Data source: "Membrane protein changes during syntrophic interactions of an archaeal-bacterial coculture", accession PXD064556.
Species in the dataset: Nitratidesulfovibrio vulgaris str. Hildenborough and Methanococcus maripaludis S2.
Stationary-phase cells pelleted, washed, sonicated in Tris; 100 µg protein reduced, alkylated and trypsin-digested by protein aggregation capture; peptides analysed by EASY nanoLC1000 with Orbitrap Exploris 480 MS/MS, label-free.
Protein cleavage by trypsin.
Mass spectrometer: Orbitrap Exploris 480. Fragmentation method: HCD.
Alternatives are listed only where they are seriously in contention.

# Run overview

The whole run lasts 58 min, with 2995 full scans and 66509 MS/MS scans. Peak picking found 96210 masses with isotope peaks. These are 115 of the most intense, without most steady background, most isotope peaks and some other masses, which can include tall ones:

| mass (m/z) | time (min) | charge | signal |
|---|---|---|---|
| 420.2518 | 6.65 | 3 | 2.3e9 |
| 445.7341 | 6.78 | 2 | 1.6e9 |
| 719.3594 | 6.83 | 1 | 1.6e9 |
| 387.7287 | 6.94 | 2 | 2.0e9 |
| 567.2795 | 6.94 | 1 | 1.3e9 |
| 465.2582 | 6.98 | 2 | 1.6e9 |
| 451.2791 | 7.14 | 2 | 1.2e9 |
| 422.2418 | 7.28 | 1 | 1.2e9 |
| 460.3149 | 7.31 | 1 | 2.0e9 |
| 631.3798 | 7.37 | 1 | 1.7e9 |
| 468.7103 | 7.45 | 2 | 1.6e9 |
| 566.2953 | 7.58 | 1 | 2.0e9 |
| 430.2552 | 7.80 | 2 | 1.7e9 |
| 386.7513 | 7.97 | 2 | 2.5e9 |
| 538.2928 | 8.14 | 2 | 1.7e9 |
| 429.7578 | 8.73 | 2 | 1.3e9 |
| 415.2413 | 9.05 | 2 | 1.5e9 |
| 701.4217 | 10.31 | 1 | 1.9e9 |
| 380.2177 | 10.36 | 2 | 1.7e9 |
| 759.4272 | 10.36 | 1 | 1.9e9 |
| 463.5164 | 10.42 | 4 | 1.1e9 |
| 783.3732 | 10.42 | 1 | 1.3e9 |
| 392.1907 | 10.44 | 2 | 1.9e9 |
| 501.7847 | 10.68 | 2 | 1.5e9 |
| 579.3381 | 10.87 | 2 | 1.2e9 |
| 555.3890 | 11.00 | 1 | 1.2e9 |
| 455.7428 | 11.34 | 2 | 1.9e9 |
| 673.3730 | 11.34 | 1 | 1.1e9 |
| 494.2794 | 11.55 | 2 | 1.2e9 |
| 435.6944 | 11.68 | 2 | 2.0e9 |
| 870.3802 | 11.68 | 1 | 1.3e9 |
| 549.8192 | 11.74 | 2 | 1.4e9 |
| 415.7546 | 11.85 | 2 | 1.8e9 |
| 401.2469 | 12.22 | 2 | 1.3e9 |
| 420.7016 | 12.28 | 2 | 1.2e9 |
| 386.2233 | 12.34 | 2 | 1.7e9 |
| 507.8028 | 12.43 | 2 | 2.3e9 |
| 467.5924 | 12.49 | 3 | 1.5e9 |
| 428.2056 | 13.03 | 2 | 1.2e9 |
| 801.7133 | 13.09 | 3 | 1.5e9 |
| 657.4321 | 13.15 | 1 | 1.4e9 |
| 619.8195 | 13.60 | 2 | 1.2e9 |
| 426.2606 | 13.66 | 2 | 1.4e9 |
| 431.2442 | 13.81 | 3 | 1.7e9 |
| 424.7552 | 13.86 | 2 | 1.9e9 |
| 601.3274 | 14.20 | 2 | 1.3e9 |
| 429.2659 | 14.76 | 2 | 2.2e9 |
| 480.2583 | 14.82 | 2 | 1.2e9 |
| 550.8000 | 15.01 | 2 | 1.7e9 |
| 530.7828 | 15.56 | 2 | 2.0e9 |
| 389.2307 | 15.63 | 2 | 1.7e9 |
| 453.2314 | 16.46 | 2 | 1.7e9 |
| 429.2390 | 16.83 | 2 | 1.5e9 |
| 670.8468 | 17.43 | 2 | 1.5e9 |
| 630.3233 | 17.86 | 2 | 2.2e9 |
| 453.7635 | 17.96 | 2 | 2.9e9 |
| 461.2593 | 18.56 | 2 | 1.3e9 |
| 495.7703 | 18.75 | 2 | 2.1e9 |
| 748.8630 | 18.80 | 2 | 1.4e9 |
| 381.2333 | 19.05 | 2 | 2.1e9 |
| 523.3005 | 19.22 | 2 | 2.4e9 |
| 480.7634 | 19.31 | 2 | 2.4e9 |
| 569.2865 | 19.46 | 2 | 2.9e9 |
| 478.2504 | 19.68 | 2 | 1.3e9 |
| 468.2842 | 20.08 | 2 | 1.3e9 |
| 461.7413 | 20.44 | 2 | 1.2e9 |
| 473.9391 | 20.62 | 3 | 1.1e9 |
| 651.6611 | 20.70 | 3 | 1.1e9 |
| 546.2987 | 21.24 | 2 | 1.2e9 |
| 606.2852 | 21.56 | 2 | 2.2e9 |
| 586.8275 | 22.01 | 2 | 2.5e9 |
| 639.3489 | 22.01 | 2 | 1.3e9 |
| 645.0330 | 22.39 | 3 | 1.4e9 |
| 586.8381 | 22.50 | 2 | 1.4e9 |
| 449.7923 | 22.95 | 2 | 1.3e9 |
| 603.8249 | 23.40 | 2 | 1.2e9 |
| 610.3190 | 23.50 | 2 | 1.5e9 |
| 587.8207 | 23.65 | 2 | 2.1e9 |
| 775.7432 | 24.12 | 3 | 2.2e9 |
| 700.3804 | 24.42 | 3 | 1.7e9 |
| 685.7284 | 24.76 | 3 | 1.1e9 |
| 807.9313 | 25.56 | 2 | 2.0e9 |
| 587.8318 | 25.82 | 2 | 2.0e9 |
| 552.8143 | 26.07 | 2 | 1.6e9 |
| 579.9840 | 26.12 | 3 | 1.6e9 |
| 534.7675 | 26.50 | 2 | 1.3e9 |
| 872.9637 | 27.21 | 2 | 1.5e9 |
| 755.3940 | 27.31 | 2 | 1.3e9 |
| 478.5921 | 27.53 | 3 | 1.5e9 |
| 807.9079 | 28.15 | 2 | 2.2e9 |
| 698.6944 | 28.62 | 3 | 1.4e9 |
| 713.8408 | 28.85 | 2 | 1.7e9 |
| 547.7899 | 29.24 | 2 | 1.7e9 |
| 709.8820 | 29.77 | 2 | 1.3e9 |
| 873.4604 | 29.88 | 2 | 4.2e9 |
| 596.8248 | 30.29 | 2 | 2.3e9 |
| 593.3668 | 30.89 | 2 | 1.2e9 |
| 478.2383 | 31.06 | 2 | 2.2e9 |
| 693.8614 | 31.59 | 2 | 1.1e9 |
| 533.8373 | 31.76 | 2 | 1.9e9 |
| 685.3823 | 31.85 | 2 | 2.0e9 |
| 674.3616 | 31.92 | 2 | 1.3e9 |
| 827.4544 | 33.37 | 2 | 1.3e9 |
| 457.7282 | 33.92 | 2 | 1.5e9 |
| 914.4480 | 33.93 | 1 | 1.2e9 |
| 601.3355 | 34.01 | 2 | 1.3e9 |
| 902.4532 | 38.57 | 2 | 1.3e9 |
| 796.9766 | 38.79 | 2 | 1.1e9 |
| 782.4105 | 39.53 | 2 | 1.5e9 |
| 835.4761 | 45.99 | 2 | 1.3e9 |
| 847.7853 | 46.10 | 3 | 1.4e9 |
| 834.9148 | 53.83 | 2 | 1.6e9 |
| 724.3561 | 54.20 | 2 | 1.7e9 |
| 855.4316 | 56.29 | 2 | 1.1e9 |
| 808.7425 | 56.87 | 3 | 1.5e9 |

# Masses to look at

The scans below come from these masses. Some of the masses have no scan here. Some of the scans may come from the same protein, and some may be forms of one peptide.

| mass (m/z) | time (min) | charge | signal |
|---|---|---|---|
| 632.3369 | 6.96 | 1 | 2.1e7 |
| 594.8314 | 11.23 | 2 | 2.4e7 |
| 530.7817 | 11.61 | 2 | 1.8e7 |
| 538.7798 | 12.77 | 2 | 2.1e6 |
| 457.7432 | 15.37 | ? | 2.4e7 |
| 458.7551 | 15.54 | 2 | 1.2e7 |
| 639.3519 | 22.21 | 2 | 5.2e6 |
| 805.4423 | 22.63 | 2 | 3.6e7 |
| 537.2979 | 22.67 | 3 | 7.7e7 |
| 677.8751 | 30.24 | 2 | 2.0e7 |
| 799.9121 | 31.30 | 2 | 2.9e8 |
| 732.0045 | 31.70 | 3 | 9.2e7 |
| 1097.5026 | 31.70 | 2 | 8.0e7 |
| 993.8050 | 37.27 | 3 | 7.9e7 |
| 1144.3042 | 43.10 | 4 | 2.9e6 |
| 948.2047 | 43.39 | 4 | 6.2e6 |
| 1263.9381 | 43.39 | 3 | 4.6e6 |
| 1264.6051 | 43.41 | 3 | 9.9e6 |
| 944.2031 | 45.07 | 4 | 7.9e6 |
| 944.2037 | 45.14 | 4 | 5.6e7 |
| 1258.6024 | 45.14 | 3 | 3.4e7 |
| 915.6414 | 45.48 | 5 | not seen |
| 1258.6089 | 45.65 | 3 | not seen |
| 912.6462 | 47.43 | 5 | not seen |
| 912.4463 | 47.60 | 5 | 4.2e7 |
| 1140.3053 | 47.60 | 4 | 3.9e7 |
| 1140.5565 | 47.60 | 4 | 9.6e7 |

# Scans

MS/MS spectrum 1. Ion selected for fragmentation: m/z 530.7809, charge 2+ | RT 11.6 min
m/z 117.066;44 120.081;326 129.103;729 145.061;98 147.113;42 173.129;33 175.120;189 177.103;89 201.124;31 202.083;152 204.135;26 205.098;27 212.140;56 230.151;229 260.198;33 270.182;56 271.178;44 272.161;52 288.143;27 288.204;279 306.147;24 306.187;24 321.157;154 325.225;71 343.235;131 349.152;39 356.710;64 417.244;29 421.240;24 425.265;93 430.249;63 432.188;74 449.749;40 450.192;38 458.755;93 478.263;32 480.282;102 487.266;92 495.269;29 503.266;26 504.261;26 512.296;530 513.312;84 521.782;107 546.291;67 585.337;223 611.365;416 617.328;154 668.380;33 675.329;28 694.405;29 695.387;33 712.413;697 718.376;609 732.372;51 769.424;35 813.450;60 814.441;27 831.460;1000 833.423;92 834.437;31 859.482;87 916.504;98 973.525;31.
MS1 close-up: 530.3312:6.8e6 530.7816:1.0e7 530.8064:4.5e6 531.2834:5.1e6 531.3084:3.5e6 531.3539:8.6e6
Proposed peptide: SGGFTVSHLR (99%)
Protein: Pyruvate:ferredoxin oxidoreductase (poR, Q726T1, Nitratidesulfovibrio vulgaris)
Explained peaks:
117.066 a2
120.081 imm F
145.061 b2
173.129 int TV-CO
175.120 y1
177.103 int GF-CO
201.124 int TV
202.083 b3
205.098 int GF
271.178 y2-NH3
288.204 y2
306.147 int GFT
306.187 y5(2+)
321.157 a4
349.152 b4
356.710 y6(2+)
421.240 y7-H2O(2+)
425.265 y3
430.249 y7(2+)
432.188 b5-H2O
449.749 y8-H2O(2+)
458.755 y8(2+)
478.263 y9-H2O(2+)
487.266 y9(2+)
495.269 y4-NH3
512.296 y4
521.782 p-H2O(2+)
611.365 y5
694.405 y6-H2O
695.387 y6-NH3
712.413 y6
859.482 y7
916.504 y8
973.525 y9
Likely interfering peptide: TKLTAEEIR, 2+, precursor 530.81. Ions: b2 230.151, b3 343.235, y3 417.244, y4 546.291, y5 617.328, y6 718.376, y7 831.460

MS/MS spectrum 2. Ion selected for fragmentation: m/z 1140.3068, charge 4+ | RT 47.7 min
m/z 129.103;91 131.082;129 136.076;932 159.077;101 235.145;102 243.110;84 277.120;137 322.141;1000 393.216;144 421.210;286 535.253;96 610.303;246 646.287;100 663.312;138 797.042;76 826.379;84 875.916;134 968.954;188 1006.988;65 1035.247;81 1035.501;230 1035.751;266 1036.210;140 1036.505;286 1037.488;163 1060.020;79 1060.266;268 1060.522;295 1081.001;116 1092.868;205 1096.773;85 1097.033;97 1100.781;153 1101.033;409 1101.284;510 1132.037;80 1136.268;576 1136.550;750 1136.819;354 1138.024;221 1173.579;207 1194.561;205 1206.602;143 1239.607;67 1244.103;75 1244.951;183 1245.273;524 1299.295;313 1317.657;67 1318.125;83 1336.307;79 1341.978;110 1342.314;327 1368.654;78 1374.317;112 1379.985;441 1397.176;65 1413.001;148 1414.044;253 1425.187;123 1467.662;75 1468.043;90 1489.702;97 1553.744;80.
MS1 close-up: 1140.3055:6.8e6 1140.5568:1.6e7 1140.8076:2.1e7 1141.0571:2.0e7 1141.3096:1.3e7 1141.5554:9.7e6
Proposed peptide: SAYVNQYDVLEGIKEGGTFVLNSHWTSVEDMERELPASMR (99%)
Protein: Pyruvate:ferredoxin oxidoreductase (poR, Q726T1, Nitratidesulfovibrio vulgaris)
Explained peaks:
131.082 a2
136.076 imm Y
159.077 b2
243.110 int NQ
322.141 b3
393.216 a4
421.210 b4
535.253 b5
610.303 y10(2+)
646.287 b6-NH3
663.312 b6
826.379 b7
875.916 y15(2+)
968.954 y16(2+)
1036.505 b19(2+)
1037.488 y17(2+)
1060.020 y37(4+)
1060.266 y37(4+) isotope
1060.522 y37(4+) 2nd isotope
1081.001 y18(2+)
1092.868 y29(3+)
1100.781 y38(4+)
1101.033 y38(4+) isotope
1101.284 y38(4+) 2nd isotope
1138.024 y19(2+)
1173.579 y31(3+)
1194.561 y20(2+)
1206.602 y32(3+)
1244.103 y21(2+)
1244.951 y33(3+)
1299.295 y34(3+)
1341.978 y35(3+)
1342.314 y35(3+) isotope
1379.985 y36(3+)
1425.187 y25(2+)
1489.702 y26(2+)
1553.744 y27(2+)

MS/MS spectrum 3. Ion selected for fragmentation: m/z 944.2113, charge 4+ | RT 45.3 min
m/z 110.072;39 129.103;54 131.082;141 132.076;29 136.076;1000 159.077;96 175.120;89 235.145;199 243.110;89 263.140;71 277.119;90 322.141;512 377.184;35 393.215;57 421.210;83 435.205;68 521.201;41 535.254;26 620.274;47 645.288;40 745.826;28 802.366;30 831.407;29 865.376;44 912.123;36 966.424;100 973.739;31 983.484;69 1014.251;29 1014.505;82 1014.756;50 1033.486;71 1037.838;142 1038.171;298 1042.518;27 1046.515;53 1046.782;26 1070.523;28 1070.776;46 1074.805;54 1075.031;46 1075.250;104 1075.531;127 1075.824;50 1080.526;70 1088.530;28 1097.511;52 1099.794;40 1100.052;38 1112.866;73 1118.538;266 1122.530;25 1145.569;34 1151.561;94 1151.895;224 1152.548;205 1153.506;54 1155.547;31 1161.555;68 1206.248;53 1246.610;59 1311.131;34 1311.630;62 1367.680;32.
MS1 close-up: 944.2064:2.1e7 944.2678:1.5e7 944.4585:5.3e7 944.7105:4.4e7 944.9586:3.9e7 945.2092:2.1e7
Relative to scan 2, the neutral mass is about 784.38 Da lighter. Shared peaks include that scan's b2, b3, b4 and b5. Shifted by that mass, divided by the ion's charge: that scan's y17(2+) to 645.288 (y10(2+) here), y19(2+) to 745.826 (y12(2+) here), y20(2+) to 802.366 (y13(2+) here), y26(2+) to 1097.511 (y19(2+) here), y27(2+) to 1161.555 (y20(2+) here).
Proposed peptide: SAYVNQYDVLEGIKEGGTFVLNSHWTSVEDMER (90%)
Protein: Pyruvate:ferredoxin oxidoreductase (poR, Q726T1, Nitratidesulfovibrio vulgaris)
Explained peaks:
110.072 imm H
131.082 a2
136.076 imm Y
159.077 b2
175.120 y1
235.145 int YV-CO
243.110 int NQ
263.140 int YV
322.141 b3
377.184 int YVN
393.215 a4
421.210 b4
435.205 y3
521.201 int NQYD
535.254 b5
645.288 y10(2+)
745.826 y12(2+)
802.366 y13(2+)
831.407 y22(3+)
865.376 y7
912.123 y24(3+)
966.424 y8
983.484 y26(3+)
1037.838 y27(3+)
1038.171 y27(3+) isotope
1075.531 b29(3+)
1080.526 y28(3+)
1097.511 y19(2+)
1118.538 y29(3+)
1151.561 y30(3+)
1151.895 y30(3+) isotope
1152.548 y20-H2O(2+)
1161.555 y20(2+)
1246.610 y22(2+)
1311.131 y23(2+)
1311.630 y23(2+) isotope
1367.680 y24(2+)

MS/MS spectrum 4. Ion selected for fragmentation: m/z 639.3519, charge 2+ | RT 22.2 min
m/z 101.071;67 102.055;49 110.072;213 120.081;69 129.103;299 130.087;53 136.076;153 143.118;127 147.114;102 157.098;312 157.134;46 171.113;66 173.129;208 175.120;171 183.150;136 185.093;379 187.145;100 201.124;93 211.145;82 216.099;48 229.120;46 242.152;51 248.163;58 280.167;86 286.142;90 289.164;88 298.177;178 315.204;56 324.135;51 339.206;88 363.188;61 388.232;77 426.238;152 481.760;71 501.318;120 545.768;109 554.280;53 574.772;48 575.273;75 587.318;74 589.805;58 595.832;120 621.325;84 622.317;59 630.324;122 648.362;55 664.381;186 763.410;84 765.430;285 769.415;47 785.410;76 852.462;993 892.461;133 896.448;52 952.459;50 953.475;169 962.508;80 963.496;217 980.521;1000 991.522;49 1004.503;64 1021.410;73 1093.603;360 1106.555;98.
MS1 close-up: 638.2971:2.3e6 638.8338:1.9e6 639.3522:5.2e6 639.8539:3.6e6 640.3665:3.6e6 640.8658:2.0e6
Proposed peptide: SPIQSTYLVNR (99%)
Protein: Pyruvate:ferredoxin oxidoreductase (poR, Q726T1, Nitratidesulfovibrio vulgaris)
Explained peaks:
101.071 imm Q
136.076 imm Y
157.098 a2
175.120 y1
183.150 int PI-CO
185.093 b2
211.145 int PI
216.099 int QS
242.152 int IQ
280.167 b3-H2O
289.164 y2
298.177 b3
339.206 int PIQ
388.232 y3
426.238 b4
481.760 y8-H2O(2+)
501.318 y4
587.318 y10-NH3(2+)
595.832 y10(2+)
664.381 y5
765.430 y6
852.462 y7
962.508 y8-H2O
963.496 y8-NH3
980.521 y8
1093.603 y9

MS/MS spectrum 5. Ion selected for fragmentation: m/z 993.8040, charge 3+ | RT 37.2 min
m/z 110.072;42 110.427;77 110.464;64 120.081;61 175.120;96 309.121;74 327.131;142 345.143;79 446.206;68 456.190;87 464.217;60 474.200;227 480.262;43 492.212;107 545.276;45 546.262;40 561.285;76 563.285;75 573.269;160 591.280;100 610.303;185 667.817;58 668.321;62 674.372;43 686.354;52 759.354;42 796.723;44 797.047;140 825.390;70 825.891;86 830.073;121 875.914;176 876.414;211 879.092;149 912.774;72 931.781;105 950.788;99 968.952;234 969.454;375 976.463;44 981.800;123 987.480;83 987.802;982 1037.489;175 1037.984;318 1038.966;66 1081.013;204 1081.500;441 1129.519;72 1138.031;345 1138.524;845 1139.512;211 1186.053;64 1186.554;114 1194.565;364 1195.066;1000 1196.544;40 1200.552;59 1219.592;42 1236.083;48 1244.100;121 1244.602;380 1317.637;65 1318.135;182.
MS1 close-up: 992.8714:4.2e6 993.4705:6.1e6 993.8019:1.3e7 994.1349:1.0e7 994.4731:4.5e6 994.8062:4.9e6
Proposed peptide: EGGTFVLNSHWTSVEDMERELPASMR with an M+1 precursor (98%)
Protein: Pyruvate:ferredoxin oxidoreductase (poR, Q726T1, Nitratidesulfovibrio vulgaris)
Explained peaks:
110.072 imm H
120.081 imm F
175.120 y1
327.131 b4-H2O
345.143 b4
464.217 a5
474.200 b5-H2O
480.262 y8(2+)
492.212 b5
561.285 y5
563.285 a6
573.269 b6-H2O
591.280 b6
610.303 y10(2+)
667.817 y11(2+)
668.321 y11(2+) isotope
674.372 y6
686.354 b7-H2O
825.390 y14(2+)
825.891 y14(2+) isotope
875.914 y15(2+)
876.414 y15(2+) isotope
968.952 y16(2+)
969.454 y16(2+) isotope
987.802 p-NH3(3+)
1037.489 y17(2+)
1037.984 y17(2+) isotope
1129.519 y19-NH3(2+)
1138.031 y19(2+)
1138.524 y19(2+) isotope
1186.053 y20-NH3(2+)
1186.554 y20-NH3(2+) isotope
1194.565 y20(2+)
1195.066 y20(2+) isotope
1200.552 b21-H2O(2+)
1219.592 y10
1244.100 y21(2+)
1244.602 y21(2+) isotope
1317.637 y22(2+)
1318.135 y22(2+) isotope

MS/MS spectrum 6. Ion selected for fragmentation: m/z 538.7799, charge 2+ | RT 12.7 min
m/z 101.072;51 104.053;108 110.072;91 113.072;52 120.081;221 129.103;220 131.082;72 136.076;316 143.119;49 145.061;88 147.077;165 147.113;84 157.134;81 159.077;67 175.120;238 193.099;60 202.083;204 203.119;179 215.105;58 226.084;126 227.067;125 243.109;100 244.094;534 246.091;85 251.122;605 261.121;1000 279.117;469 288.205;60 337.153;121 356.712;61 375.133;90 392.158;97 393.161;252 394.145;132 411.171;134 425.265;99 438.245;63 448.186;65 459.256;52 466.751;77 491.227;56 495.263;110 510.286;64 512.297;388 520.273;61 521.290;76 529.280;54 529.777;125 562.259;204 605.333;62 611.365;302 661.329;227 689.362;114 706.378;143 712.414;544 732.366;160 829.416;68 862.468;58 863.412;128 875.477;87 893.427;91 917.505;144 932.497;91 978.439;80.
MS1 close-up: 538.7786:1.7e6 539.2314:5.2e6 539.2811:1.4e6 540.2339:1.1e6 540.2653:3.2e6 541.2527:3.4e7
Proposed peptide: not identified

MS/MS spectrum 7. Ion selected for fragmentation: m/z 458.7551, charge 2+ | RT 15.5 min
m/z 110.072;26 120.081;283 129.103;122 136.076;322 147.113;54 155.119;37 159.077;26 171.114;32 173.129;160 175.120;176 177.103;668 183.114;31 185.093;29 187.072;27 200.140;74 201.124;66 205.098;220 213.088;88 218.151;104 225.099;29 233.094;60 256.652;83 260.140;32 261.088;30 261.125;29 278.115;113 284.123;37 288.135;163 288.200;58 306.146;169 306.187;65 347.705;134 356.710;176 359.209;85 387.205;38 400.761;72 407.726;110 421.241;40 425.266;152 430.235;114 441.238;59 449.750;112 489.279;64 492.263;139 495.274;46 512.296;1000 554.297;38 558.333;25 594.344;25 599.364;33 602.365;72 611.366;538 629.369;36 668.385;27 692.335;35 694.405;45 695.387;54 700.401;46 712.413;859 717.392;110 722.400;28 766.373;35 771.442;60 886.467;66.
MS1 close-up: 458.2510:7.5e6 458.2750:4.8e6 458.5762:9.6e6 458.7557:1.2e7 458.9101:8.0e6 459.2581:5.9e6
Relative to scan 1, the neutral mass is about 144.05 Da lighter. Recurring here: that scan's y1, y3, y4, y5, y5(2+), y6 and y6(2+). Moved by the same mass: scan 1's b4 to 205.098 (b2 here).
Proposed peptide: GFTVSHLR (99%)
Protein: Pyruvate:ferredoxin oxidoreductase (poR, Q726T1, Nitratidesulfovibrio vulgaris)
Explained peaks:
110.072 imm H
120.081 imm F
173.129 int TV-CO
175.120 y1
177.103 a2
183.114 int TV-H2O
201.124 int TV
205.098 b2
225.099 int SH
256.652 y4(2+)
288.135 b3-H2O
306.146 b3
306.187 y5(2+)
347.705 y6-H2O(2+)
356.710 y6(2+)
387.205 b4-H2O
421.241 y7-H2O(2+)
425.266 y3
449.750 p-H2O(2+)
495.274 y4-NH3
512.296 y4
594.344 y5-NH3
611.366 y5
694.405 y6-H2O
695.387 y6-NH3
712.413 y6

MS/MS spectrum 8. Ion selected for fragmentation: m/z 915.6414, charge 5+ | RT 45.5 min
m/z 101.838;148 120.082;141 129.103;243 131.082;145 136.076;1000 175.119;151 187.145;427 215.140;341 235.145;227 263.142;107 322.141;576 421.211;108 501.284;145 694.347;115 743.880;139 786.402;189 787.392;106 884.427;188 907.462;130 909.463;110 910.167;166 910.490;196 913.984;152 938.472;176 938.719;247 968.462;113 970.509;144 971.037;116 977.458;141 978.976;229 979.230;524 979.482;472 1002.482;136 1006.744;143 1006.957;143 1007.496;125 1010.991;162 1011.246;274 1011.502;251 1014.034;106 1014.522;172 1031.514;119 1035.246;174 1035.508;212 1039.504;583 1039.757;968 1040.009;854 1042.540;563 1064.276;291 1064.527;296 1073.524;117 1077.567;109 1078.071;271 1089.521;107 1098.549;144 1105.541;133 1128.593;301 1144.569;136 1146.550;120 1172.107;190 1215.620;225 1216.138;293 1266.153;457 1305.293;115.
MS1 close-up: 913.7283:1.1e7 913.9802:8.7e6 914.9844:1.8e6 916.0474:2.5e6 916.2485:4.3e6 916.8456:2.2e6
Proposed peptide: SAYVNQYDVLEGIKEGGTFVLNSHWTSVEDM[Oxidation]ERELPASMR (35%) / SAYVNQYDVLEGIKEGGTFVLNSHWTSVEDMERELPASM[Oxidation]R (25%)
Protein: Pyruvate:ferredoxin oxidoreductase (poR, Q726T1, Nitratidesulfovibrio vulgaris), if the peptide is right
Explained peaks for the leading candidate:
120.082 imm F
131.082 a2
136.076 imm Y
175.119 y1
322.141 b3
421.211 b4

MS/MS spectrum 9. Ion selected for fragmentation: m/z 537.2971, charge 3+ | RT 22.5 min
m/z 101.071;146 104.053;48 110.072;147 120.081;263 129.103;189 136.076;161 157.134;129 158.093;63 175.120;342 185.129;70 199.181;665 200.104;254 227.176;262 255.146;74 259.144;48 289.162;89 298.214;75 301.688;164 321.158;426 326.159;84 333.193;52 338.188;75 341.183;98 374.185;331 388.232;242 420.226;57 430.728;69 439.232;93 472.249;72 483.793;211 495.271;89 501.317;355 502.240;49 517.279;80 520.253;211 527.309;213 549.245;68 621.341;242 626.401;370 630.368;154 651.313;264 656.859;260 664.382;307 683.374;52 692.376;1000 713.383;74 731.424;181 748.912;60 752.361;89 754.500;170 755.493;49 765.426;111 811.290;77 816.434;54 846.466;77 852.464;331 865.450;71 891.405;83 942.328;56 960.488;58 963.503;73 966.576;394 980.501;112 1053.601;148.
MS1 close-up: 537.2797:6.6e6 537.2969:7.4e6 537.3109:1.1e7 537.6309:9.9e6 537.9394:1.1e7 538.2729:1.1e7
Against scan 4, the neutral mass is about 332.18 Da heavier. The peaks in common include that scan's y1, y2, y3, y4, y5, y6 and y7. Shifted by that mass: scan 4's b2 to 517.279 (b5 here), b3 to 630.368 (b6 here).
Proposed peptide: FGKSPIQSTYLVNR (99%)
Protein: Pyruvate:ferredoxin oxidoreductase (poR, Q726T1, Nitratidesulfovibrio vulgaris)
Explained peaks:
101.071 imm Q
120.081 imm F
136.076 imm Y
158.093 y1-NH3
175.120 y1
259.144 b5(2+)
289.162 y2
333.193 b3
388.232 y3
420.226 b4
501.317 y4
517.279 b5
630.368 b6
664.382 y5
765.426 y6
852.464 y7
963.503 y8-NH3
Likely interfering peptide: HLMLHDLTPDTYR, 3+, precursor 537.94. Ions: y3 439.232, y5 651.313, y6 752.361, y7 865.450

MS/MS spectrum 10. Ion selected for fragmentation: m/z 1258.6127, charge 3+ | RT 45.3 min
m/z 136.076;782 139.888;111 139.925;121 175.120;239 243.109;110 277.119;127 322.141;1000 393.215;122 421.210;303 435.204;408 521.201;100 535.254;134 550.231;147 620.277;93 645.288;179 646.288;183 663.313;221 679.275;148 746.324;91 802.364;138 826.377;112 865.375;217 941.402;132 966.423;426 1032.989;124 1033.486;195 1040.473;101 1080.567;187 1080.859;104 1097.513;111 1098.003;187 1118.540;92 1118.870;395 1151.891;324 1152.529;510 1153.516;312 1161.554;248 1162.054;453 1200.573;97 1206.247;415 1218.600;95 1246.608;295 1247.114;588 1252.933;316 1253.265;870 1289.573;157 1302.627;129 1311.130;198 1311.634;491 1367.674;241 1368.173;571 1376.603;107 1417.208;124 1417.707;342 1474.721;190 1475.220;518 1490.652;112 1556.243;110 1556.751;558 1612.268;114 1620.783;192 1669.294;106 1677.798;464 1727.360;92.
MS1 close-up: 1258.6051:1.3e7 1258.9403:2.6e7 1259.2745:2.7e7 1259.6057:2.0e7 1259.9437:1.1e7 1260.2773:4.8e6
Same neutral mass as scan 3, in a different charge state and at about the same time. Recurring here: that scan's y8, y10(2+), y13(2+), y19(2+), y20(2+), y22(2+), y23(2+) and y24(2+).
Proposed peptide: SAYVNQYDVLEGIKEGGTFVLNSHWTSVEDMER (90%)
Protein: Pyruvate:ferredoxin oxidoreductase (poR, Q726T1, Nitratidesulfovibrio vulgaris)
Explained peaks:
136.076 imm Y
175.120 y1
243.109 int NQ
322.141 b3
393.215 a4
421.210 b4
435.204 y3
521.201 int NQYD
535.254 b5
550.231 y4
645.288 y10(2+)
646.288 b6-NH3
663.313 b6
679.275 y5
802.364 y13(2+)
826.377 b7
865.375 y7
941.402 b8
966.423 y8
1032.989 y18(2+)
1033.486 y18(2+) isotope
1040.473 b9
1097.513 y19(2+)
1152.529 y20-H2O(2+)
1161.554 y20(2+)
1162.054 y20(2+) isotope
1246.608 y22(2+)
1247.114 y22(2+) isotope
1252.933 p-NH3(3+)
1253.265 p-NH3(3+) isotope
1289.573 y10
1302.627 b24-H2O(2+)
1311.130 y23(2+)
1311.634 b24(2+)
1367.674 y24(2+)
1368.173 y24(2+) isotope
1376.603 y11
1417.208 y25(2+)
1417.707 y25(2+) isotope
1474.721 y26(2+)
1475.220 y26(2+) isotope
1490.652 y12
1556.243 y27(2+)

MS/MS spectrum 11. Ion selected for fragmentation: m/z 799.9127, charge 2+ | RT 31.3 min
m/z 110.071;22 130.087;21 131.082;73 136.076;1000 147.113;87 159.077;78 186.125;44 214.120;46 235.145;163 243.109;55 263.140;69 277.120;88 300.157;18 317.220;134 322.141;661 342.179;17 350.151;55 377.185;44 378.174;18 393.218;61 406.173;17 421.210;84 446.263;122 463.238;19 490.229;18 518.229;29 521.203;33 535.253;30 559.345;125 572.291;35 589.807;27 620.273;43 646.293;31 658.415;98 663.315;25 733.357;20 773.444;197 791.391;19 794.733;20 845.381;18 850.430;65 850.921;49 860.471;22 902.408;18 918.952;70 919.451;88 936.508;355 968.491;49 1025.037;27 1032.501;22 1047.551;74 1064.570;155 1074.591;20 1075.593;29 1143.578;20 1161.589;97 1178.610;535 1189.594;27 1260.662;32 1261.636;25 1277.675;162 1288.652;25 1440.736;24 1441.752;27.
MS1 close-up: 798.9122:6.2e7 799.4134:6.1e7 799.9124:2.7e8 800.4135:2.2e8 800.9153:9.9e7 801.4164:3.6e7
Against scan 3, the neutral mass is about 2175.01 Da lighter. Recurring here: scan 3's b2, b3, b4 and b5.
Proposed peptide: SAYVNQYDVLEGIK (99%)
Protein: Pyruvate:ferredoxin oxidoreductase (poR, Q726T1, Nitratidesulfovibrio vulgaris)
Explained peaks:
130.087 y1-NH3
131.082 a2
136.076 imm Y
147.113 y1
159.077 b2
186.125 int VN-CO
214.120 int VN
235.145 int YV-CO
243.109 int NQ
263.140 int YV
300.157 int LEG
317.220 y3
322.141 b3
342.179 int VNQ
377.185 int YVN
406.173 int NQY
421.210 b4
446.263 y4
518.229 b5-NH3
521.203 int NQYD
535.253 b5
559.345 y5
589.807 y10(2+)
658.415 y6
663.315 b6
773.444 y7
791.391 p-NH3(2+)
936.508 y8
1064.570 y9
1161.589 y10-NH3
1178.610 y10
1260.662 y11-NH3
1277.675 y11
1440.736 y12
1441.752 y12 isotope

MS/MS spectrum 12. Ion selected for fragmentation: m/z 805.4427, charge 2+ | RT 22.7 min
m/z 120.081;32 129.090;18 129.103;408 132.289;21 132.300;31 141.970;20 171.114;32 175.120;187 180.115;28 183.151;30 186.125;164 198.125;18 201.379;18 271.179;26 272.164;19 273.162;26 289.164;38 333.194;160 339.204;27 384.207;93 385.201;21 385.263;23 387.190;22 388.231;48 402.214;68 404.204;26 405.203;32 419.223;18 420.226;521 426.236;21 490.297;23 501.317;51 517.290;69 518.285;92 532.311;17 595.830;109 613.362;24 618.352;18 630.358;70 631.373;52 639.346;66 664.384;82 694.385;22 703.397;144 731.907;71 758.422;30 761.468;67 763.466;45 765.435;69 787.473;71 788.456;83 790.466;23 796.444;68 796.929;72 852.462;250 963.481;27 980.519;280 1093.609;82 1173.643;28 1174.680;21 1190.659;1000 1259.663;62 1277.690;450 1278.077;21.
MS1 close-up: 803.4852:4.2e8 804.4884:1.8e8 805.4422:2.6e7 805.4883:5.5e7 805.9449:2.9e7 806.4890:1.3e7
The same neutral mass as scan 9, at another charge and at about the same time. The peaks in common include that scan's b6, y1, y2, y3, y4, y5, y6 and y7.
Proposed peptide: FGKSPIQSTYLVNR (99%)
Protein: Pyruvate:ferredoxin oxidoreductase (poR, Q726T1, Nitratidesulfovibrio vulgaris)
Explained peaks:
120.081 imm F
175.120 y1
186.125 int GK
289.164 y2
333.194 b3
339.204 int PIQ
388.231 y3
402.214 b4-H2O
420.226 b4
426.236 int SPIQ
501.317 y4
595.830 y10(2+)
630.358 b6
639.346 y11(2+)
664.384 y5
694.385 y12-H2O(2+)
703.397 y12(2+)
731.907 y13(2+)
758.422 b7
765.435 y6
796.444 p-H2O(2+)
796.929 p-NH3(2+)
852.462 y7
980.519 y8
1093.609 y9
1190.659 y10
1277.690 y11

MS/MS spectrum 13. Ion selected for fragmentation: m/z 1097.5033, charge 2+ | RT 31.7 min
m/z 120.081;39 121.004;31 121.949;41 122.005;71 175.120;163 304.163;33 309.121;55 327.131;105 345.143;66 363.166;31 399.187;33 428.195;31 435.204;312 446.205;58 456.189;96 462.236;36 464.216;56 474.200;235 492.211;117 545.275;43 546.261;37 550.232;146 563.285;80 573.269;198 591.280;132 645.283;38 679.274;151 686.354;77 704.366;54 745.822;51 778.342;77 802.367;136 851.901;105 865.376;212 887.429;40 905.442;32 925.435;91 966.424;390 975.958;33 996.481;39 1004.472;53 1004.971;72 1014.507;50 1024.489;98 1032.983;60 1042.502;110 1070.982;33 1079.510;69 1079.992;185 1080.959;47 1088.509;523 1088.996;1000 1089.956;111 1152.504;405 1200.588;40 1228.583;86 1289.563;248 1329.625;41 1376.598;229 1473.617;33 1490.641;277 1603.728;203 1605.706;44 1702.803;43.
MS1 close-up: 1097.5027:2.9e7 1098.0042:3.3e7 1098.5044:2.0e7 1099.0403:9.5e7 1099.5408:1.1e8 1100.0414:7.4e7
Compared with scan 3, the neutral mass is about 1579.82 Da lighter. The peaks in common include that scan's y1, y3, y7, y8, y10(2+), y12(2+) and y13(2+).
Proposed peptide: EGGTFVLNSHWTSVEDMER (99%)
Protein: Pyruvate:ferredoxin oxidoreductase (poR, Q726T1, Nitratidesulfovibrio vulgaris)
Explained peaks:
120.081 imm F
175.120 y1
304.163 y2
327.131 b4-H2O
345.143 b4
363.166 int GGTF
435.204 y3
464.216 a5
474.200 b5-H2O
492.211 b5
550.232 y4
563.285 a6
573.269 b6-H2O
591.280 b6
645.283 y10(2+)
679.274 y5
686.354 b7-H2O
704.366 b7
745.822 y12(2+)
778.342 y6
802.367 y13(2+)
851.901 y14(2+)
865.376 y7
887.429 b9-H2O
905.442 b9
925.435 y15(2+)
966.424 y8
975.958 y16(2+)
1004.472 y17(2+)
1004.971 y17(2+) isotope
1014.507 a10
1024.489 b10-H2O
1032.983 y18(2+)
1042.502 b10
1088.996 p-NH3(2+)
1152.504 y9
1200.588 a11
1228.583 b11
1289.563 y10
1329.625 b12
1376.598 y11
1473.617 y12-NH3
1490.641 y12
1603.728 y13
1702.803 y14

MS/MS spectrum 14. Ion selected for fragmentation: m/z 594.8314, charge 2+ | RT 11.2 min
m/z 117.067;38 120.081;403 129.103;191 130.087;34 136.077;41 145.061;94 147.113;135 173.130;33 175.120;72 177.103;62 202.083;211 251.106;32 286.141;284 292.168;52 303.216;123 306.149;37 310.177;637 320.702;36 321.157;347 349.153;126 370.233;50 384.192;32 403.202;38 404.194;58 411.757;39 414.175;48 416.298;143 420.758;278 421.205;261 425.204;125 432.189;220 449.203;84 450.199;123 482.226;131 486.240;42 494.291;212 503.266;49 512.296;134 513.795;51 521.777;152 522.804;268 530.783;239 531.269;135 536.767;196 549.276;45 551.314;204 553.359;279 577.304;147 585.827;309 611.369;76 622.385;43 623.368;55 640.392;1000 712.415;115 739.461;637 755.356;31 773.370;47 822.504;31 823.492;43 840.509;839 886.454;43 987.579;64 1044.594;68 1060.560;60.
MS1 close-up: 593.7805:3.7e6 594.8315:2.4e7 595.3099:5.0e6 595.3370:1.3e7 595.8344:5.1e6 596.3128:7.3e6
Proposed peptide: no reliable match

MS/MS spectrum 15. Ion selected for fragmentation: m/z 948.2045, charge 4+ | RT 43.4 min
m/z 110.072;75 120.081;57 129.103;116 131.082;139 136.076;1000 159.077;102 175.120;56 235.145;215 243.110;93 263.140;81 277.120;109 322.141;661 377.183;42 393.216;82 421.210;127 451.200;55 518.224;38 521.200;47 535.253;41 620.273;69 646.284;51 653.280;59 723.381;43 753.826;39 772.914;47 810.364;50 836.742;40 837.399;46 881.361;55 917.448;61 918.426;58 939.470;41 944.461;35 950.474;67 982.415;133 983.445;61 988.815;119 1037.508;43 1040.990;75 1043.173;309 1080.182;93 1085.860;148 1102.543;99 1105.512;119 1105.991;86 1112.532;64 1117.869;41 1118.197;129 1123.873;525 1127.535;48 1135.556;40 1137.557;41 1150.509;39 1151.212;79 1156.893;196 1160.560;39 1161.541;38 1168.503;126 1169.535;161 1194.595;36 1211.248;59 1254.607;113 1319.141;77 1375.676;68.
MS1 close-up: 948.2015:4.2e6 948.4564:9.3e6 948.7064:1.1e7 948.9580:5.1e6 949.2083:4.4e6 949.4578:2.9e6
Against scan 10, this peptide measures about 15.97 Da heavier. The peaks in common include scan 10's b3, b4, b5 and y1. Moved by the same mass, divided by the ion's charge: scan 10's y7 to 881.361, y8 to 982.415, y10(2+) to 653.280, y13(2+) to 810.364, y18(2+) to 1040.990.
Proposed peptide: SAYVNQYDVLEGIKEGGTFVLNSHWTSVEDM[Oxidation]ER (99%)
Protein: Pyruvate:ferredoxin oxidoreductase (poR, Q726T1, Nitratidesulfovibrio vulgaris)
Explained peaks:
110.072 imm H
120.081 imm F
131.082 a2
136.076 imm Y
159.077 b2
175.120 y1
235.145 int YV-CO
243.110 int NQ
263.140 int YV
322.141 b3
377.183 int YVN
393.216 a4
421.210 b4
451.200 y3
518.224 b5-NH3
521.200 int NQYD
535.253 b5
646.284 b6-NH3
653.280 y10(2+)
753.826 y12(2+)
810.364 y13(2+)
836.742 y22(3+)
881.361 y7
917.448 y24(3+)
918.426 y8-CH4SO
950.474 y25(3+)
982.415 y8
988.815 y26(3+)
1040.990 y18(2+)
1043.173 y27(3+)
1085.860 y28(3+)
1105.512 y19(2+)
1123.873 y29(3+)
1135.556 b10-H2O
1137.557 y20-CH4SO(2+)
1150.509 y9-H2O
1156.893 y30(3+)
1160.560 y20-H2O(2+)
1168.503 y9
1169.535 y20(2+)
1211.248 y31(3+)
1254.607 y22(2+)
1319.141 y23(2+)
1375.676 y24(2+)

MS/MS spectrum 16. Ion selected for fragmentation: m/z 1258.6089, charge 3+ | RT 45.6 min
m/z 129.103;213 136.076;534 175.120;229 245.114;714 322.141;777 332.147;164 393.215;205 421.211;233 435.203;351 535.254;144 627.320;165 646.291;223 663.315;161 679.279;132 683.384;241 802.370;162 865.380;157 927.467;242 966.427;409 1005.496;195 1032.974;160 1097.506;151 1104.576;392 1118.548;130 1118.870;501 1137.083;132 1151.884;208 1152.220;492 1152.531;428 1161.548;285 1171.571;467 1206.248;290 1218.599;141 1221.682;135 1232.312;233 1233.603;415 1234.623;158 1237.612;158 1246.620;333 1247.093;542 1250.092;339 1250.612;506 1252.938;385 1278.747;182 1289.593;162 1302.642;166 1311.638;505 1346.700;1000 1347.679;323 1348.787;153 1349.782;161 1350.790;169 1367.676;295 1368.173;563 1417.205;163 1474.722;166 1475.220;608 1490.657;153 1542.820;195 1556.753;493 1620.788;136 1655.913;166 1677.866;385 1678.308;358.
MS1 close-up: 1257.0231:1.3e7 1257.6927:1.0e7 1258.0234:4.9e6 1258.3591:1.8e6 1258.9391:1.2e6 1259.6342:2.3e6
Same neutral mass as scan 3, in a different charge state and at about the same time. Recurring here: that scan's y3, y7, y8, y13(2+), y19(2+), y20(2+), y22(2+) and y24(2+).
Proposed peptide: SAYVNQYDVLEGIKEGGTFVLNSHWTSVEDMER (99%)
Protein: Pyruvate:ferredoxin oxidoreductase (poR, Q726T1, Nitratidesulfovibrio vulgaris)
Explained peaks:
136.076 imm Y
175.120 y1
322.141 b3
393.215 a4
421.211 b4
435.203 y3
535.254 b5
646.291 b6-NH3
663.315 b6
679.279 y5
802.370 y13(2+)
865.380 y7
966.427 y8
1032.974 y18(2+)
1097.506 y19(2+)
1152.531 y20-H2O(2+)
1161.548 y20(2+)
1234.623 b23-NH3(2+)
1237.612 y22-H2O(2+)
1246.620 y22(2+)
1252.938 p-NH3(3+)
1302.642 b24-H2O(2+)
1311.638 b24(2+)
1367.676 y24(2+)
1368.173 y24(2+) isotope
1417.205 y25(2+)
1474.722 y26(2+)
1490.657 y12

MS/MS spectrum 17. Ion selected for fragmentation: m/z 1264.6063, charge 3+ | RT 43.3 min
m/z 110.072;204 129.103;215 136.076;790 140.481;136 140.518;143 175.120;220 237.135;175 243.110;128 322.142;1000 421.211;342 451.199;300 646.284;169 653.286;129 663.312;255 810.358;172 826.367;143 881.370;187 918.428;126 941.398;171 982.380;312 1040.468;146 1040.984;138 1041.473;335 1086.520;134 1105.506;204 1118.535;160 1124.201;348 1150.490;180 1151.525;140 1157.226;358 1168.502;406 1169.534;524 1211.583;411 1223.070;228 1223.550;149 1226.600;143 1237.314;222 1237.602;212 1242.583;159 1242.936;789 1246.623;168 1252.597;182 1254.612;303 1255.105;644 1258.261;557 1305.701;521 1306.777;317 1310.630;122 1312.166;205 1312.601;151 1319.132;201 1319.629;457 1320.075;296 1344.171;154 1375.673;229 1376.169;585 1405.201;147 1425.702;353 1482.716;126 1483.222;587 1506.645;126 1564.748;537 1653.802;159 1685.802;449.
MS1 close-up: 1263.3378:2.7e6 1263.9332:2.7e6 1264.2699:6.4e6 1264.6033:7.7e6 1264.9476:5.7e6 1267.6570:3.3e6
Proposed peptide: SAYVNQYDVLEGIKEGGTFVLN[Deamidated]SHWTSVEDM[Oxidation]ER with an M+1 precursor (55%) / SAYVNQYDVLEGIKEGGTFVLNSHWTSVEDM[Oxidation]ER with an M+2 precursor (35%)
Protein: Pyruvate:ferredoxin oxidoreductase (poR, Q726T1, Nitratidesulfovibrio vulgaris)
Explained peaks for the leading candidate:
110.072 imm H
136.076 imm Y
175.120 y1
243.110 int NQ
322.142 b3
421.211 b4
451.199 y3
646.284 b6-NH3
653.286 y10(2+)
663.312 b6
826.367 b7
881.370 y7
918.428 y8-CH4SO
941.398 b8
1040.468 b9
1041.473 y18(2+)
1150.490 y9-H2O
1157.226 y30(3+)
1168.502 y9
1211.583 y31(3+)
1226.600 y21(2+)
1242.936 p-CH4SO(3+)
1255.105 y22(2+)
1258.261 p-H2O(3+)
1310.630 y23-H2O(2+)
1312.166 b24(2+)
1319.629 y23(2+)
1376.169 y24(2+)
1405.201 b25(2+)
1425.702 y25(2+)
1483.222 y26(2+)
1564.748 y27(2+)
1653.802 y29-CH4SO(2+)
1685.802 y29(2+)

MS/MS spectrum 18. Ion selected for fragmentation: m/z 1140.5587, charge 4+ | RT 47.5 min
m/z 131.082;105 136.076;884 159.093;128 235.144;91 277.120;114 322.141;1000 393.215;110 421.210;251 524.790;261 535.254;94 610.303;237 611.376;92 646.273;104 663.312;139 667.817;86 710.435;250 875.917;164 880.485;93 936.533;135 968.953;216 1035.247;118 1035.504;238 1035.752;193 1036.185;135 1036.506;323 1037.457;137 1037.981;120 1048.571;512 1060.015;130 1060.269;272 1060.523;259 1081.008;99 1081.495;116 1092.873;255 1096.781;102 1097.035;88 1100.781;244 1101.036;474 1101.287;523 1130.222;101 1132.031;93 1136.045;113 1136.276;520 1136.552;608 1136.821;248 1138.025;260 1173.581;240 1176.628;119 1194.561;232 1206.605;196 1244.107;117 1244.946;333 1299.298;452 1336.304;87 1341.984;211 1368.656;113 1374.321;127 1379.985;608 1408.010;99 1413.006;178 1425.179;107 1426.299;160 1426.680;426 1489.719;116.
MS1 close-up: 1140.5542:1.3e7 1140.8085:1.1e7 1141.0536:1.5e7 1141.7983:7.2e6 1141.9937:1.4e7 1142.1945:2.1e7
Proposed peptide: SAYVNQYDVLEGIKEGGTFVLNSHWTSVEDMERELPASMR with an M+1 precursor (90%)
Protein: Pyruvate:ferredoxin oxidoreductase (poR, Q726T1, Nitratidesulfovibrio vulgaris)
Explained peaks:
131.082 a2
136.076 imm Y
159.093 imm W
322.141 b3
393.215 a4
421.210 b4
535.254 b5
610.303 y10(2+)
663.312 b6
667.817 y11(2+)
875.917 y15(2+)
968.953 y16(2+)
1036.506 b19(2+)
1060.015 y37(4+)
1060.269 y37(4+) isotope
1060.523 y37(4+) 2nd isotope
1081.008 y18(2+)
1092.873 y29(3+)
1100.781 y38(4+)
1101.036 y38(4+) isotope
1101.287 y38(4+) 2nd isotope
1136.045 p-NH3(4+)
1138.025 y19(2+)
1173.581 y31(3+)
1194.561 y20(2+)
1206.605 y32(3+)
1244.107 y21(2+)
1244.946 y33(3+)
1299.298 y34(3+)
1341.984 y35(3+)
1379.985 y36(3+)
1425.179 y25(2+)

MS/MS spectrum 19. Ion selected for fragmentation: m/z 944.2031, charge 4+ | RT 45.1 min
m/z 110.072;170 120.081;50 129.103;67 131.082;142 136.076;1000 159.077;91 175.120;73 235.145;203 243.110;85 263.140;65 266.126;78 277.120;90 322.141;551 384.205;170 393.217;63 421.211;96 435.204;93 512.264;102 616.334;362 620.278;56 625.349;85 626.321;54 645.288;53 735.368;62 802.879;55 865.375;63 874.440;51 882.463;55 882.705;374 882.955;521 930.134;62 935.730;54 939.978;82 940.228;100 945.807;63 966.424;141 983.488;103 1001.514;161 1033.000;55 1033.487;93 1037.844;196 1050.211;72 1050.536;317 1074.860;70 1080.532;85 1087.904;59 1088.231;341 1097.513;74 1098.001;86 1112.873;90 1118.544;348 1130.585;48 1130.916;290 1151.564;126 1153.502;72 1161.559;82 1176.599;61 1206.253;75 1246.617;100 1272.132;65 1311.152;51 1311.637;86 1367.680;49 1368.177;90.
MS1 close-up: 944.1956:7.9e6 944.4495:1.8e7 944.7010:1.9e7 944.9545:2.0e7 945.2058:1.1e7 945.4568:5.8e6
The same neutral mass as scan 16, in a different charge state. Shared peaks include that scan's y1, y3, y7, y8, y19(2+), y20(2+), y22(2+) and y24(2+).
Proposed peptide: SAYVNQYDVLEGIKEGGTFVLNSHWTSVEDMER (99%)
Protein: Pyruvate:ferredoxin oxidoreductase (poR, Q726T1, Nitratidesulfovibrio vulgaris)
Explained peaks:
110.072 imm H
120.081 imm F
131.082 a2
136.076 imm Y
159.077 b2
175.120 y1
235.145 int YV-CO
243.110 int NQ
263.140 int YV
322.141 b3
393.217 a4
421.211 b4
435.204 y3
645.288 y10(2+)
865.375 y7
874.440 y23(3+)
966.424 y8
983.488 y26(3+)
1033.000 y18(2+)
1037.844 y27(3+)
1080.532 y28(3+)
1097.513 y19(2+)
1118.544 y29(3+)
1151.564 y30(3+)
1161.559 y20(2+)
1246.617 y22(2+)
1311.152 y23(2+)
1311.637 b24(2+)
1367.680 y24(2+)
1368.177 y24(2+) isotope

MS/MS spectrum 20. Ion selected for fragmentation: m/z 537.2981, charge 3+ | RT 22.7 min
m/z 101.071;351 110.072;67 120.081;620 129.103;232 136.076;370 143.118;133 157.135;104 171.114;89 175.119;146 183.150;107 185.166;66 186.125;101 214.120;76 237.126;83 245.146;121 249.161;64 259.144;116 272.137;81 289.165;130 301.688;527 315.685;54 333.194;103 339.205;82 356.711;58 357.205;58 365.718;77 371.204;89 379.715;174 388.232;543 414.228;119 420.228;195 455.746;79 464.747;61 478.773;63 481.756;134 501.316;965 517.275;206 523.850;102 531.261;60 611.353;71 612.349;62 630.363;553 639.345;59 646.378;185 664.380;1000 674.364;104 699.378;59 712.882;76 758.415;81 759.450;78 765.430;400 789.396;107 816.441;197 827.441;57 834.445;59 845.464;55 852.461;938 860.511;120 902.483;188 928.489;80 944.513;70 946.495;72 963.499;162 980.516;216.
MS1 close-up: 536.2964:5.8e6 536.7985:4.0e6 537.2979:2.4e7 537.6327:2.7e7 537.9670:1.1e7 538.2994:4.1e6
Same neutral mass as scan 12, at another charge and at about the same time. Recurring here: that scan's y2, y3, y4, y5, y6, y7, y8 and y11(2+).
Proposed peptide: FGKSPIQSTYLVNR (99%)
Protein: Pyruvate:ferredoxin oxidoreductase (poR, Q726T1, Nitratidesulfovibrio vulgaris)
Explained peaks:
101.071 imm Q
120.081 imm F
136.076 imm Y
175.119 y1
186.125 int GK
214.120 int VN
259.144 b5(2+)
272.137 y2-NH3
289.165 y2
315.685 b6(2+)
333.194 b3
339.205 int PIQ
371.204 y3-NH3
379.715 b7(2+)
388.232 y3
414.228 b8-H2O(2+)
420.228 b4
464.747 b9-H2O(2+)
481.756 y8-H2O(2+)
501.316 y4
517.275 b5
612.349 b6-H2O
630.363 b6
639.345 y11(2+)
664.380 y5
758.415 b7
765.430 y6
827.441 b8-H2O
834.445 y7-H2O
845.464 b8
852.461 y7
928.489 b9-H2O
946.495 b9
963.499 y8-NH3
980.516 y8

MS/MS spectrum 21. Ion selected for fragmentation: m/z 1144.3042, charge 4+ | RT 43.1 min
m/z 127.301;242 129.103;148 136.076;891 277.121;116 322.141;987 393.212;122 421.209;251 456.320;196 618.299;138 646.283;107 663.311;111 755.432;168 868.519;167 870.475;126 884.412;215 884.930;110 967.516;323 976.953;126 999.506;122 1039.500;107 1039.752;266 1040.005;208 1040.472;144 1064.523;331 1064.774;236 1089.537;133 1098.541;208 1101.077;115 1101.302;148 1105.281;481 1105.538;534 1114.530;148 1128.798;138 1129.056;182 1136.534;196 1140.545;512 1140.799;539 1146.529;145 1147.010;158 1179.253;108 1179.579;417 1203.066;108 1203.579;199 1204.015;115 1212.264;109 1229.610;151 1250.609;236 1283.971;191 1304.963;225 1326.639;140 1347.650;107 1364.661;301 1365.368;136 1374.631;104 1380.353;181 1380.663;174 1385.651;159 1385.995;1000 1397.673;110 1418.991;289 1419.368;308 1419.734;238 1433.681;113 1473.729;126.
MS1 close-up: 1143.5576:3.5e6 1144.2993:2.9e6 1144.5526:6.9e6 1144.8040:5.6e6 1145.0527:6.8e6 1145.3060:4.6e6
Proposed peptide: SAYVNQYDVLEGIKEGGTFVLNSHWTSVEDMERELPASM[Oxidation]R (35%) / SAYVNQYDVLEGIKEGGTFVLNSHWTSVEDM[Oxidation]ERELPASMR (25%)
Protein: Pyruvate:ferredoxin oxidoreductase (poR, Q726T1, Nitratidesulfovibrio vulgaris), if the peptide is right
Explained peaks for the leading candidate:
136.076 imm Y
322.141 b3
393.212 a4
421.209 b4
618.299 y10(2+)
646.283 b6-NH3
663.311 b6
976.953 y16(2+)
1040.472 b9
1136.534 b10-NH3

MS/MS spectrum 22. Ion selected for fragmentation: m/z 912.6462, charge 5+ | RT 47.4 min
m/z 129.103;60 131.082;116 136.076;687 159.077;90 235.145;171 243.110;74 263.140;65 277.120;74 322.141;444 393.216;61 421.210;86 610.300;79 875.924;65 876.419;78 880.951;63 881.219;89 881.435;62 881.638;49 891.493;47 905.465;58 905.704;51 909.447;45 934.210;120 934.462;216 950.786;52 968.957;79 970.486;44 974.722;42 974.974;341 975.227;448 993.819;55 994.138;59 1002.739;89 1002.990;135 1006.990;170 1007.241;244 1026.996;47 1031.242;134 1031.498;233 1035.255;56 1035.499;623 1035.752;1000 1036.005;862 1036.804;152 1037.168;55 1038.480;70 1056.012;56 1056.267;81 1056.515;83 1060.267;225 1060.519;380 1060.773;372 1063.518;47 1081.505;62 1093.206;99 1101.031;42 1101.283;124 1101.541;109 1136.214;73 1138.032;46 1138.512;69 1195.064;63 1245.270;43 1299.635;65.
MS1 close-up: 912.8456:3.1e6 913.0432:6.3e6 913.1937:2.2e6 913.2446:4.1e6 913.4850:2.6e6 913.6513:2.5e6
Proposed peptide: SAYVNQYDVLEGIKEGGTFVLNSHWTSVEDMERELPASMR with an M+1 precursor (25%) / SAYVNQYDVLEGIKEGGTFVLN[Deamidated]SHWTSVEDMERELPASMR (25%)
Protein: Pyruvate:ferredoxin oxidoreductase (poR, Q726T1, Nitratidesulfovibrio vulgaris), if the peptide is right
Explained peaks for the leading candidate:
131.082 a2
136.076 imm Y
159.077 b2
322.141 b3
393.216 a4
421.210 b4
610.300 y10(2+)
875.924 y15(2+)
876.419 y15(2+) isotope
968.957 y16(2+)
970.486 b26(3+)
1138.032 y19(2+)

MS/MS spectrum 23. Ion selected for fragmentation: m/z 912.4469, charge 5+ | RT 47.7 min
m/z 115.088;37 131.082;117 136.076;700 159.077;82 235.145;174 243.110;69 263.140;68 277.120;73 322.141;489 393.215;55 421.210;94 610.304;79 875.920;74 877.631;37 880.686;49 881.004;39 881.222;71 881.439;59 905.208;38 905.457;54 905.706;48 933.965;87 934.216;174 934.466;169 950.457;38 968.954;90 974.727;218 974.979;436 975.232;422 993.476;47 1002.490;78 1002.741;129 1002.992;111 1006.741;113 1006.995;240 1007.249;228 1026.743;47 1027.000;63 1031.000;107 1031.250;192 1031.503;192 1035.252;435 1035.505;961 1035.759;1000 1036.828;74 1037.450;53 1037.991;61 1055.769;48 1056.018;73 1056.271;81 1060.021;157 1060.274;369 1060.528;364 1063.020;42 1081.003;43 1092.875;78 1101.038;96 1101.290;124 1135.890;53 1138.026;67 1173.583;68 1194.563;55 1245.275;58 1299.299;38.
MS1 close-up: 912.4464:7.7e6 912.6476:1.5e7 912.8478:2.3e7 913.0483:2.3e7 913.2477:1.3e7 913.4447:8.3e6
The same neutral mass as scan 2, in a different charge state and at about the same time. Recurring here: scan 2's y15(2+), y16(2+), y18(2+), y19(2+), y20(2+), y29(3+), y31(3+) and y34(3+).
Proposed peptide: SAYVNQYDVLEGIKEGGTFVLNSHWTSVEDMERELPASMR (90%)
Protein: Pyruvate:ferredoxin oxidoreductase (poR, Q726T1, Nitratidesulfovibrio vulgaris)
Explained peaks:
131.082 a2
136.076 imm Y
159.077 b2
322.141 b3
393.215 a4
421.210 b4
610.304 y10(2+)
875.920 y15(2+)
950.457 y25(3+)
968.954 y16(2+)
993.476 y26(3+)
1081.003 y18(2+)
1092.875 y29(3+)
1135.890 y30(3+)
1138.026 y19(2+)
1173.583 y31(3+)
1194.563 y20(2+)
1299.299 y34(3+)

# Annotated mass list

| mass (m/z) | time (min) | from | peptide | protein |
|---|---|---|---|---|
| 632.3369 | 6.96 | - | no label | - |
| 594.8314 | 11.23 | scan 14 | no label | - |
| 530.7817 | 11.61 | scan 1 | SGGFTVSHLR | poR |
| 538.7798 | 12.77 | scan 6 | no label | - |
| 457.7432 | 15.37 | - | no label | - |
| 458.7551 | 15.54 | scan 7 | GFTVSHLR | poR |
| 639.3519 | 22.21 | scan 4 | SPIQSTYLVNR | poR |
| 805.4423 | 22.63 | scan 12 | FGKSPIQSTYLVNR | poR |
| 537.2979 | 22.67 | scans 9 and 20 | FGKSPIQSTYLVNR | poR |
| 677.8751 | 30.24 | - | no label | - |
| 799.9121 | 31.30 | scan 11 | SAYVNQYDVLEGIK | poR |
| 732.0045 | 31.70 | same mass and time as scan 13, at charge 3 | EGGTFVLNSHWTSVEDMER | poR |
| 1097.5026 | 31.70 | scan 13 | EGGTFVLNSHWTSVEDMER | poR |
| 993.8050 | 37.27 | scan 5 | EGGTFVLNSHWTSVEDMERELPASMR with an M+1 precursor | poR |
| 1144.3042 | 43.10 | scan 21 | SAYVNQYDVLEGIKEGGTFVLNSHWTSVEDMERELPASM[Oxidation]R (only a guess) | poR, if the peptide is right |
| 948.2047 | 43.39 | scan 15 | SAYVNQYDVLEGIKEGGTFVLNSHWTSVEDM[Oxidation]ER | poR |
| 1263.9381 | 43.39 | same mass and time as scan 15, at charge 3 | SAYVNQYDVLEGIKEGGTFVLNSHWTSVEDM[Oxidation]ER | poR |
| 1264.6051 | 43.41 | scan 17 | SAYVNQYDVLEGIKEGGTFVLN[Deamidated]SHWTSVEDM[Oxidation]ER with an M+1 precursor (uncertain) | poR |
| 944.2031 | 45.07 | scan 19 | SAYVNQYDVLEGIKEGGTFVLNSHWTSVEDMER | poR |
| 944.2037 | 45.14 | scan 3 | SAYVNQYDVLEGIKEGGTFVLNSHWTSVEDMER | poR |
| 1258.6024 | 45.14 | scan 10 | SAYVNQYDVLEGIKEGGTFVLNSHWTSVEDMER | poR |
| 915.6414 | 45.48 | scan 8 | SAYVNQYDVLEGIKEGGTFVLNSHWTSVEDM[Oxidation]ERELPASMR (only a guess) | poR, if the peptide is right |
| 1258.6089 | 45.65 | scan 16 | SAYVNQYDVLEGIKEGGTFVLNSHWTSVEDMER | poR |
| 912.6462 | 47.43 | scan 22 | SAYVNQYDVLEGIKEGGTFVLNSHWTSVEDMERELPASMR with an M+1 precursor (only a guess) | poR, if the peptide is right |
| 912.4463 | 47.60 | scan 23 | SAYVNQYDVLEGIKEGGTFVLNSHWTSVEDMERELPASMR | poR |
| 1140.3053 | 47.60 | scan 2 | SAYVNQYDVLEGIKEGGTFVLNSHWTSVEDMERELPASMR | poR |
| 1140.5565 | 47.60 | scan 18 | SAYVNQYDVLEGIKEGGTFVLNSHWTSVEDMERELPASMR with an M+1 precursor | poR |

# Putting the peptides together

- Scans 1, 2, 3, 4, 5, 7, 9, 10, 11, 12, 13, 15, 16, 17, 18, 19, 20 and 23: 9 peptides of Pyruvate:ferredoxin oxidoreductase (poR, Q726T1, Nitratidesulfovibrio vulgaris). These scans cover residues 459-482 and 491-530 of its 1215 residues. Scans 8, 21 and 22 may belong here too.